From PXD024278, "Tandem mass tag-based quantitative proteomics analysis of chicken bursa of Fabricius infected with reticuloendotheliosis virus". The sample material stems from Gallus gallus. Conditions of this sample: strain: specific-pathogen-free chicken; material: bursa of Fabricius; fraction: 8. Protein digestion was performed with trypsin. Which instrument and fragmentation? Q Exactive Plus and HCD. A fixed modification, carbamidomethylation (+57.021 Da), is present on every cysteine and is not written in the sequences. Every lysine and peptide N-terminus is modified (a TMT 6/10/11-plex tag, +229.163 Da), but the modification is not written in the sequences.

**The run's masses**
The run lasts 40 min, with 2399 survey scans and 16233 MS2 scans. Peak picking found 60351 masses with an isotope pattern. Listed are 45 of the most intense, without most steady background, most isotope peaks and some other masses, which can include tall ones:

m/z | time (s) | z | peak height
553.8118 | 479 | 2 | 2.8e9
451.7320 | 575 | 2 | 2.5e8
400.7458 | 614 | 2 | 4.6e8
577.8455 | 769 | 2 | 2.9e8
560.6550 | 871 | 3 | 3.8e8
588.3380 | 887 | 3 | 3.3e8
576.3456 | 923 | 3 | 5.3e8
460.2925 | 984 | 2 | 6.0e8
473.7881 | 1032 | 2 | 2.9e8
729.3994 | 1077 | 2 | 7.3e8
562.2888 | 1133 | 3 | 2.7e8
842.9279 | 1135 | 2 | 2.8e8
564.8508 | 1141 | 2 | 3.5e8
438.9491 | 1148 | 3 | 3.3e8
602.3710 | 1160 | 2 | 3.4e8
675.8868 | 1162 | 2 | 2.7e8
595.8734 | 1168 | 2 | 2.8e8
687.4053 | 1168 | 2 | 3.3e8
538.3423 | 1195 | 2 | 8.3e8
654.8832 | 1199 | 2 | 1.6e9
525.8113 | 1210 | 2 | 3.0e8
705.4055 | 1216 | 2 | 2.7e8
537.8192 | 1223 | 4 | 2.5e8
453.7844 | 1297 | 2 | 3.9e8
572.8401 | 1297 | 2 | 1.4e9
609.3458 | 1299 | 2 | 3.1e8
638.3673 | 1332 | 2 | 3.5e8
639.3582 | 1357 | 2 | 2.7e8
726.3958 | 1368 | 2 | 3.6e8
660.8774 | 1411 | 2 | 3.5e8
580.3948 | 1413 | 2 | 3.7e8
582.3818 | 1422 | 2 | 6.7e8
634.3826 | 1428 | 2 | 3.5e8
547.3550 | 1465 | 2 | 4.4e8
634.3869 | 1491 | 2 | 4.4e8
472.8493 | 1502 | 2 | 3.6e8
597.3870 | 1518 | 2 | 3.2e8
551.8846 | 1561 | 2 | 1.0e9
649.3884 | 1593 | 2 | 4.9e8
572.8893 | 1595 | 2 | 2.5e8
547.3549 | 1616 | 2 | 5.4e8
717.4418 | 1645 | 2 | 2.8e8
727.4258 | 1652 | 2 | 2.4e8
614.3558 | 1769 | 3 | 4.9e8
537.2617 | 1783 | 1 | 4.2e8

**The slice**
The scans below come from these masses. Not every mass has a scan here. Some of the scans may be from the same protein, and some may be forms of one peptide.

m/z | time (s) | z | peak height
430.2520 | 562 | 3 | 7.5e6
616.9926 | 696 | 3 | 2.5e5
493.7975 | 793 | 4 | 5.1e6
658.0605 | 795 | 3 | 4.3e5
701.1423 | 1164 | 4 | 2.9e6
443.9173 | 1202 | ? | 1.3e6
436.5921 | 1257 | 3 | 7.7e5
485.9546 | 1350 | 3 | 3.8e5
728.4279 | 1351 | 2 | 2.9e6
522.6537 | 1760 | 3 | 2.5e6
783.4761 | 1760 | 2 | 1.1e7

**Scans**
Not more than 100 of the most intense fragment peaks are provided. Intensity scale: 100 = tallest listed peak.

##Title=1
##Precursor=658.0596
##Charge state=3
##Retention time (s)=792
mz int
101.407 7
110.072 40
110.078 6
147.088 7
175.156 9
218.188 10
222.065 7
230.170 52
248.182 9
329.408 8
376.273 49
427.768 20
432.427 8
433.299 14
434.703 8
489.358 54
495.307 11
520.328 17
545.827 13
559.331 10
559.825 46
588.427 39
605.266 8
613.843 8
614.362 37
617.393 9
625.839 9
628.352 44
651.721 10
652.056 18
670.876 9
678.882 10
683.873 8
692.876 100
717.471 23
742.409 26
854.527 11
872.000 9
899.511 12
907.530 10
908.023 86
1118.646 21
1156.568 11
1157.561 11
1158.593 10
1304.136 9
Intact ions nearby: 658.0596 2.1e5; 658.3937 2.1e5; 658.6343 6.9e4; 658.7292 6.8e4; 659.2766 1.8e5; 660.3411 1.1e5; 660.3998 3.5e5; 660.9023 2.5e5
Explained peaks: [(376.273, "y1"), (489.358, "y2"), (588.427, "y3"), (717.471, "y4"), (854.527, "y5"), (427.768, "y5²⁺"), (495.307, "b5²⁺"), (1118.646, "b6"), (559.825, "b6²⁺"), (628.352, "b7²⁺"), (692.876, "b8²⁺"), (742.409, "b9²⁺"), (683.873, "b8-H2O²⁺"), (652.056, "prec-H2O³⁺"), (110.072, "immonium H"), (230.170, "cleaved tag")]
Sequence: SKVSEEHEVIK
Confidence: confident, 99%

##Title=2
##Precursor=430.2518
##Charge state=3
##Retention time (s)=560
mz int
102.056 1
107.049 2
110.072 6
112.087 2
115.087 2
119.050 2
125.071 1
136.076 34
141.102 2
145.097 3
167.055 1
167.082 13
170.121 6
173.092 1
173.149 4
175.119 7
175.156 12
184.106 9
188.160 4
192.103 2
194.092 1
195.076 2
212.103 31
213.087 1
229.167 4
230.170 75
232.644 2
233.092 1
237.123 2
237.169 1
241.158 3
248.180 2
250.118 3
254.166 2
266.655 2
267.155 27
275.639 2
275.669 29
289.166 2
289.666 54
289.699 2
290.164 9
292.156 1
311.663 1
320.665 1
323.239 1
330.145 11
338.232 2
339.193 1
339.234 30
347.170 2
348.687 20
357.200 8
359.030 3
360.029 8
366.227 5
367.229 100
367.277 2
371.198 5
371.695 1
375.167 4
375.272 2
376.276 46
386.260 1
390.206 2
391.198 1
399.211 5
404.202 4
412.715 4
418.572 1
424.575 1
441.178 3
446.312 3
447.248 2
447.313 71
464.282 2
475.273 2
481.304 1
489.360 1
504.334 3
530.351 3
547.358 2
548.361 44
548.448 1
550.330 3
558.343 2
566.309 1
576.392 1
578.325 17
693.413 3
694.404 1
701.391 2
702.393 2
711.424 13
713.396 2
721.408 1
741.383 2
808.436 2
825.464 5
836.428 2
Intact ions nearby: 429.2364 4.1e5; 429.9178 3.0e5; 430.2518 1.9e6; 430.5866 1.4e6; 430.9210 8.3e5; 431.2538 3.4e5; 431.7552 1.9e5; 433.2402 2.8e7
Explained peaks: [(376.276, "y1"), (447.313, "y2"), (548.361, "y3"), (711.424, "y4"), (825.464, "y5"), (367.229, "b1"), (464.282, "b2"), (232.644, "b2²⁺"), (578.325, "b3"), (289.666, "b3²⁺"), (741.383, "b4"), (371.198, "b4²⁺"), (530.351, "y3-H2O"), (693.413, "y4-H2O"), (694.404, "y4-NH3"), (808.436, "y5-NH3"), (412.715, "b5-H2O²⁺"), (339.234, "a1"), (550.330, "a3"), (713.396, "a4"), (424.575, "prec-NH3³⁺"), (145.097, "int TA-CO"), (173.092, "int TA"), (184.106, "int PN-CO"), (212.103, "int PN"), (375.167, "int PNY"), (110.072, "immonium H"), (136.076, "immonium Y"), (230.170, "cleaved tag")]
Sequence: HPNYTAK
Confidence: confident, 99%

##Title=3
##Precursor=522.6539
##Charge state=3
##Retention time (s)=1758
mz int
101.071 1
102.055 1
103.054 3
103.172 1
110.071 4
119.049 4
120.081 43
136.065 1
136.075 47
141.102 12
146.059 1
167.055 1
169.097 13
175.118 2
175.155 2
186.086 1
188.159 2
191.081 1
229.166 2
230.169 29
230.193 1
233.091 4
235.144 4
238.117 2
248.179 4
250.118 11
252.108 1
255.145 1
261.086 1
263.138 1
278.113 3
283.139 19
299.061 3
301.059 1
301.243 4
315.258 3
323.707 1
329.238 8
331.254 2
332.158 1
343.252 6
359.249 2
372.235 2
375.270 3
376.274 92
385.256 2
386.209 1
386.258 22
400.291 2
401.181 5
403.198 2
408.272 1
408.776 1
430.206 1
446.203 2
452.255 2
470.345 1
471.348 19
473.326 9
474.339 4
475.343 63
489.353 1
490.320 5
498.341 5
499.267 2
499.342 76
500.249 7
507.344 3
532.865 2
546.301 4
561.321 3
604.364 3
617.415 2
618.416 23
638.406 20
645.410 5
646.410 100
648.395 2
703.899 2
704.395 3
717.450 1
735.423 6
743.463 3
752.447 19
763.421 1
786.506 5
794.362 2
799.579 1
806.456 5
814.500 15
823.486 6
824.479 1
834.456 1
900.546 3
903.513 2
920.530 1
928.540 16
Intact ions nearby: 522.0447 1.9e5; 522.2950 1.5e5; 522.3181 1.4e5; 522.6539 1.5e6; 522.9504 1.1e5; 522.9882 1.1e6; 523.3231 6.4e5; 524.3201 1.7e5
Explained peaks: [(376.274, "y1"), (475.343, "y2"), (638.406, "y3"), (752.447, "y4"), (823.486, "y5"), (920.530, "y6"), (329.238, "b1"), (386.258, "b2"), (499.342, "b3"), (646.410, "b4"), (743.463, "b5"), (814.500, "b6"), (928.540, "b7"), (359.249, "y1-NH3"), (735.423, "y4-NH3"), (806.456, "y5-NH3"), (903.513, "y6-NH3"), (452.255, "y6-NH3²⁺"), (301.243, "a1"), (471.348, "a3"), (618.416, "a4"), (786.506, "a6"), (900.546, "a7"), (141.102, "int PA-CO"), (169.097, "int PA"), (186.086, "int AN"), (235.144, "int YV-CO"), (250.118, "int NY-CO"), (263.138, "int YV"), (278.113, "int NY"), (283.139, "int PAN"), (430.206, "int FPAN"), (446.203, "int PANY"), (120.081, "immonium F"), (136.075, "immonium Y"), (230.169, "cleaved tag")]
Sequence: VGLFPANYVK
Confidence: confident, 99%

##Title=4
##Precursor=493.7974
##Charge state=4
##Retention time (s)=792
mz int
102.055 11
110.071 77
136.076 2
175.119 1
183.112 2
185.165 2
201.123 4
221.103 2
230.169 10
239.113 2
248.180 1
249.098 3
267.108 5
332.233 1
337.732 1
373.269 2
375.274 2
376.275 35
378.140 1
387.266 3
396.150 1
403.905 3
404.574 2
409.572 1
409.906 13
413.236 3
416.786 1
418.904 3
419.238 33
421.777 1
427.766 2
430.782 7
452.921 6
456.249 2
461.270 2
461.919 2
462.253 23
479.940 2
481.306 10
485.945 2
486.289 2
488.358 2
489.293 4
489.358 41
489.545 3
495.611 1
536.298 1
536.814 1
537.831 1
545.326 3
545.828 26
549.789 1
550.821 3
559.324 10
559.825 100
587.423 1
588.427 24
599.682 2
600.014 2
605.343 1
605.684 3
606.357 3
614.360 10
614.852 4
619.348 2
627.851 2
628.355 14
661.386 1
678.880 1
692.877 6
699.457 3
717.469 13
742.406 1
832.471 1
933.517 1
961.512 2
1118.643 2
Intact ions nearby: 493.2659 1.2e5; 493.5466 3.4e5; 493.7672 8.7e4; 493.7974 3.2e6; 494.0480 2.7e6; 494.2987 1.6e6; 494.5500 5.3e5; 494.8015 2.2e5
Same neutral mass as scan 1, in a different charge state and at about the same time. Shared peaks include scan 1's b7²⁺, b8²⁺, b9²⁺, y1, y2, y3, y4 and y5²⁺.
Explained peaks: [(376.275, "y1"), (489.358, "y2"), (588.427, "y3"), (717.469, "y4"), (427.766, "y5²⁺"), (337.732, "b2²⁺"), (387.266, "b3²⁺"), (430.782, "b4²⁺"), (1118.643, "b6"), (559.825, "b6²⁺"), (628.355, "b7²⁺"), (419.238, "b7³⁺"), (692.877, "b8²⁺"), (462.253, "b8³⁺"), (742.406, "b9²⁺"), (699.457, "y4-H2O"), (421.777, "b4-H2O²⁺"), (550.821, "b6-H2O²⁺"), (619.348, "b7-H2O²⁺"), (489.293, "prec-H2O⁴⁺"), (489.545, "prec-NH3⁴⁺"), (239.113, "int EH-CO"), (249.098, "int EH-H2O"), (267.108, "int EH"), (378.140, "int EEH-H2O"), (396.150, "int EEH"), (102.055, "immonium E"), (110.071, "immonium H"), (230.169, "cleaved tag")]
Sequence: SKVSEEHEVIK
Confidence: confident, 98%

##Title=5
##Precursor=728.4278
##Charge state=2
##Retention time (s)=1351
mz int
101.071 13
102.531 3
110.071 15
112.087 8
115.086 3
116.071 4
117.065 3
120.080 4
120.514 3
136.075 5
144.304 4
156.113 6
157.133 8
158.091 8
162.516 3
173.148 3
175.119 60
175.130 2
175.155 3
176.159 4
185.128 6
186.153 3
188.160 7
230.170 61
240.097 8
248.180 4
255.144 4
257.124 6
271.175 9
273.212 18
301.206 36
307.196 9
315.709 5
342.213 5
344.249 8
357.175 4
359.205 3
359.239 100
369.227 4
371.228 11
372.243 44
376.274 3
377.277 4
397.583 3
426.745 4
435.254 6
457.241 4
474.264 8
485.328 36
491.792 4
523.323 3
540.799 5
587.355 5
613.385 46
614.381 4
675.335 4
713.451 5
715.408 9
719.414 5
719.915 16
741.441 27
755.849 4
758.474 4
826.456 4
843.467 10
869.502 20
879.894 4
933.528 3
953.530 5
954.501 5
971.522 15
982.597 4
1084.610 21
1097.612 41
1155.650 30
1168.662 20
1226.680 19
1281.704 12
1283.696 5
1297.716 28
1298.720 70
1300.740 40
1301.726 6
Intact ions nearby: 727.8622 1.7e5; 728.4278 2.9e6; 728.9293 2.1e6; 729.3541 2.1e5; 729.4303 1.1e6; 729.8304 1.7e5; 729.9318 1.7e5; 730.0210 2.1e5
Explained peaks: [(175.119, "y1"), (359.239, "y3"), (474.264, "y4"), (587.355, "y5"), (715.408, "y6"), (843.467, "y7"), (971.522, "y8"), (1084.610, "y9"), (1155.650, "y10"), (301.206, "b1"), (372.243, "b2"), (485.328, "b3"), (613.385, "b4"), (741.441, "b5"), (869.502, "b6"), (1097.612, "b8"), (158.091, "y1-NH3"), (271.175, "y2-NH3"), (342.213, "y3-NH3"), (457.241, "y4-NH3"), (954.501, "y8-NH3"), (273.212, "a1"), (344.249, "a2"), (713.451, "a5"), (719.414, "prec-H2O²⁺"), (719.915, "prec-NH3²⁺"), (157.133, "int AL-CO"), (185.128, "int AL"), (257.124, "int QQ"), (357.175, "int QLD"), (101.071, "immonium Q"), (112.087, "immonium R-NH3"), (230.170, "cleaved tag")]
Sequence: AALQQQLDAIR
Confidence: confident, 99%

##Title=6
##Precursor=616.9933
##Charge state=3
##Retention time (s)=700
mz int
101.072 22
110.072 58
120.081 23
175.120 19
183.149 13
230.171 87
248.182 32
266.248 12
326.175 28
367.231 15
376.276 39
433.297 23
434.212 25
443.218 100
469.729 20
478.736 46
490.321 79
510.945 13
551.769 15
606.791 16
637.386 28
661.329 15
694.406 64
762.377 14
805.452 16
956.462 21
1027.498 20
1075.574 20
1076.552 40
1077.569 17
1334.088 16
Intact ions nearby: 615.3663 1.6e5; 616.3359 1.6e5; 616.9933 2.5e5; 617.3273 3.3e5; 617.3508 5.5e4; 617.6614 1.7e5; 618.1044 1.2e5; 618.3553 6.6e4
Explained peaks: [(376.276, "y1"), (433.297, "y2"), (490.321, "y3"), (637.386, "y4"), (694.406, "y5"), (367.231, "b1"), (443.218, "b6²⁺"), (956.462, "b7"), (478.736, "b7²⁺"), (1027.498, "b8"), (606.791, "b10²⁺"), (805.452, "y6-NH3"), (326.175, "b4-H2O²⁺"), (434.212, "b6-H2O²⁺"), (469.729, "b7-H2O²⁺"), (101.072, "immonium Q"), (110.072, "immonium H"), (120.081, "immonium F"), (230.171, "cleaved tag")]
Sequence: HSSQTDAAQGFGGK
Confidence: confident, 99%

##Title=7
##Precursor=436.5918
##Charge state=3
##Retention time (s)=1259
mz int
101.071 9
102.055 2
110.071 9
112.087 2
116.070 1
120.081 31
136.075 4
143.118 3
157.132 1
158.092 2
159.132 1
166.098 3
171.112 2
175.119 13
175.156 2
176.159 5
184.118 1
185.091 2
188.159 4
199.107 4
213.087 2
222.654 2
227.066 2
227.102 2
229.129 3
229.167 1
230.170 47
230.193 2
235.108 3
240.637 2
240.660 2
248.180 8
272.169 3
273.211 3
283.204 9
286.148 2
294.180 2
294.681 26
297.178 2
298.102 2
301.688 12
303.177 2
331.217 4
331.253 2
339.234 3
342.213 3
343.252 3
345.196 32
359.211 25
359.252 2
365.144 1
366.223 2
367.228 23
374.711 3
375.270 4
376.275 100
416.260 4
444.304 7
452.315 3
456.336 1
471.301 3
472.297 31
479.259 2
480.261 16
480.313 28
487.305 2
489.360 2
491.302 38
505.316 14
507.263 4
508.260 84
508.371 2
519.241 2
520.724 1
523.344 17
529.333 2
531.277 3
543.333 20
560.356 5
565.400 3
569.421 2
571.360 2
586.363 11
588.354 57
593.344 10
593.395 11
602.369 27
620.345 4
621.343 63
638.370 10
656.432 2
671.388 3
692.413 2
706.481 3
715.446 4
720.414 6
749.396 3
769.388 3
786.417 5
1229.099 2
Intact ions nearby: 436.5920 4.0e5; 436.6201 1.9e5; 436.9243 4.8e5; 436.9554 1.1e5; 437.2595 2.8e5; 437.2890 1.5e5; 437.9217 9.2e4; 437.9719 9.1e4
Explained peaks: [(376.275, "y1"), (491.302, "y2"), (588.354, "y3"), (294.681, "y3²⁺"), (345.196, "b1"), (508.260, "b2"), (621.343, "b3"), (720.414, "b4"), (359.252, "y1-NH3"), (480.261, "a2"), (593.344, "a3"), (692.413, "a4"), (185.091, "int PD-CO"), (213.087, "int PD"), (136.075, "immonium Y"), (230.170, "cleaved tag")]
Sequence: DYIVPDK
Confidence: likely, 80%

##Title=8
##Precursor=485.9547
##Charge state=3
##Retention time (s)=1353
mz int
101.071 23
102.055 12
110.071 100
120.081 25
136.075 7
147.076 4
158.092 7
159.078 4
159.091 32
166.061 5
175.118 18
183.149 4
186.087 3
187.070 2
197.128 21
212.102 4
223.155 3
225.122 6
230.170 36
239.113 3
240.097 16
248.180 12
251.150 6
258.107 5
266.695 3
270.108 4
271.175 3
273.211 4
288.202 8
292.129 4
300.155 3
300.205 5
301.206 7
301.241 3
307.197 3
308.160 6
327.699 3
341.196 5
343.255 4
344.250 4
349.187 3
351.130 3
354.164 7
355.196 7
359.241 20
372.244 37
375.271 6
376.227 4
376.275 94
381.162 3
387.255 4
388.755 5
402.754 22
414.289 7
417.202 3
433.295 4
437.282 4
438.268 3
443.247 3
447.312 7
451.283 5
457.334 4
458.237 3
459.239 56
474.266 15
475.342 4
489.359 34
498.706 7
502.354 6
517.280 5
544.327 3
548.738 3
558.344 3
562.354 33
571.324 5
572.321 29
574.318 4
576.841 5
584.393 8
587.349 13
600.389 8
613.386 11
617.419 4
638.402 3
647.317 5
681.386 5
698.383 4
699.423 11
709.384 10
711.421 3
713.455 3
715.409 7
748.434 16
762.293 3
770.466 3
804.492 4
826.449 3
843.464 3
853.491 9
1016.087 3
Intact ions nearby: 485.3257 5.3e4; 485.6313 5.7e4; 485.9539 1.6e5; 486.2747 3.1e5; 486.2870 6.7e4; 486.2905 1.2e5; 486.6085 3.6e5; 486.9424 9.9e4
Same neutral mass as scan 5, at another charge and at about the same time. The peaks in common include that scan's b2, b4, y1, y3, y4, y5, y6 and y7.
Explained peaks: [(175.118, "y1"), (288.202, "y2"), (359.241, "y3"), (474.266, "y4"), (587.349, "y5"), (715.409, "y6"), (843.464, "y7"), (301.206, "b1"), (372.244, "b2"), (613.386, "b4"), (158.092, "y1-NH3"), (271.175, "y2-NH3"), (698.383, "y6-NH3"), (273.211, "a1"), (344.250, "a2"), (457.334, "a3"), (101.071, "immonium Q"), (230.170, "cleaved tag")]
Sequence: AALQQQLDAIR
Confidence: confident, 99%

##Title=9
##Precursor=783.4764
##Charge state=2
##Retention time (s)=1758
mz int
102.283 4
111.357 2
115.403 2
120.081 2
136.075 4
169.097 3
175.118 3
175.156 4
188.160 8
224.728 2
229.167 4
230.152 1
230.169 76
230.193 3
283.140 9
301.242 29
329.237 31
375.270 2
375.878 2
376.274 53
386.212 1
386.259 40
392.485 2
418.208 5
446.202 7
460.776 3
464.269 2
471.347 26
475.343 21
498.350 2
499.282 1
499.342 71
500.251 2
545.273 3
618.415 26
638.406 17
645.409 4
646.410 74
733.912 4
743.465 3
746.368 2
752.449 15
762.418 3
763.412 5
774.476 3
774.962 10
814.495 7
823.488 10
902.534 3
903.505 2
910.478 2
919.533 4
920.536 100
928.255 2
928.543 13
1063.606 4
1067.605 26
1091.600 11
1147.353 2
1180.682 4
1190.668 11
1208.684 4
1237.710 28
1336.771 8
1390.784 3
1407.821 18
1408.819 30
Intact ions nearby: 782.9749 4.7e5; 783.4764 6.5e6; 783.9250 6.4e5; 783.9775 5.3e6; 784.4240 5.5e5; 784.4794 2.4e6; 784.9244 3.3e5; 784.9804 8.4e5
The same neutral mass as scan 3, at another charge and at about the same time. Recurring here: scan 3's b6, b7, y1, y2, y3, y4, y5 and y6.
Explained peaks: [(376.274, "y1"), (475.343, "y2"), (638.406, "y3"), (752.449, "y4"), (823.488, "y5"), (920.536, "y6"), (460.776, "y6²⁺"), (1067.605, "y7"), (1180.682, "y8"), (1237.710, "y9"), (329.237, "b1"), (386.259, "b2"), (499.342, "b3"), (646.410, "b4"), (743.465, "b5"), (814.495, "b6"), (928.543, "b7"), (1091.600, "b8"), (1190.668, "b9"), (903.505, "y6-NH3"), (301.242, "a1"), (471.347, "a3"), (618.415, "a4"), (1063.606, "a8"), (774.476, "prec-H2O²⁺"), (774.962, "prec-NH3²⁺"), (169.097, "int PA"), (283.140, "int PAN"), (446.202, "int PANY"), (545.273, "int PANYV"), (120.081, "immonium F"), (136.075, "immonium Y"), (230.169, "cleaved tag")]
Sequence: VGLFPANYVK
Confidence: confident, 99%

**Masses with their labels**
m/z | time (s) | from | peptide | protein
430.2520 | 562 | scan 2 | HPNYTAK | POLA1
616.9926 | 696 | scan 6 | HSSQTDAAQGFGGK | Hematopoietic lineage cell-specific protein (Q5ZMV0)
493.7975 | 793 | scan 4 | SKVSEEHEVIK | Hematopoietic lineage cell-specific protein (Q5ZMV0)
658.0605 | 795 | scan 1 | SKVSEEHEVIK | Hematopoietic lineage cell-specific protein (Q5ZMV0)
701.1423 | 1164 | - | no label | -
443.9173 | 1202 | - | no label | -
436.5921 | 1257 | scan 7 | DYIVPDK (uncertain) | POLA1, if the peptide is right
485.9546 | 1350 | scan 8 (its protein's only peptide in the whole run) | AALQQQLDAIR | TRIM3 (rests on one peptide)
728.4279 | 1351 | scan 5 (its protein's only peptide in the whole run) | AALQQQLDAIR | TRIM3 (rests on one peptide)
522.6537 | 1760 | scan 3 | VGLFPANYVK | Hematopoietic lineage cell-specific protein (Q5ZMV0)
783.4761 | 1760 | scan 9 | VGLFPANYVK | Hematopoietic lineage cell-specific protein (Q5ZMV0)

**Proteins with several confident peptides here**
- Scans 1, 3, 4, 6 and 9: 3 peptides of Hematopoietic lineage cell-specific protein (RCJMB04_1b22, Q5ZMV0). These scans cover residues 59-69, 110-123 and 503-512 of its 515 residues.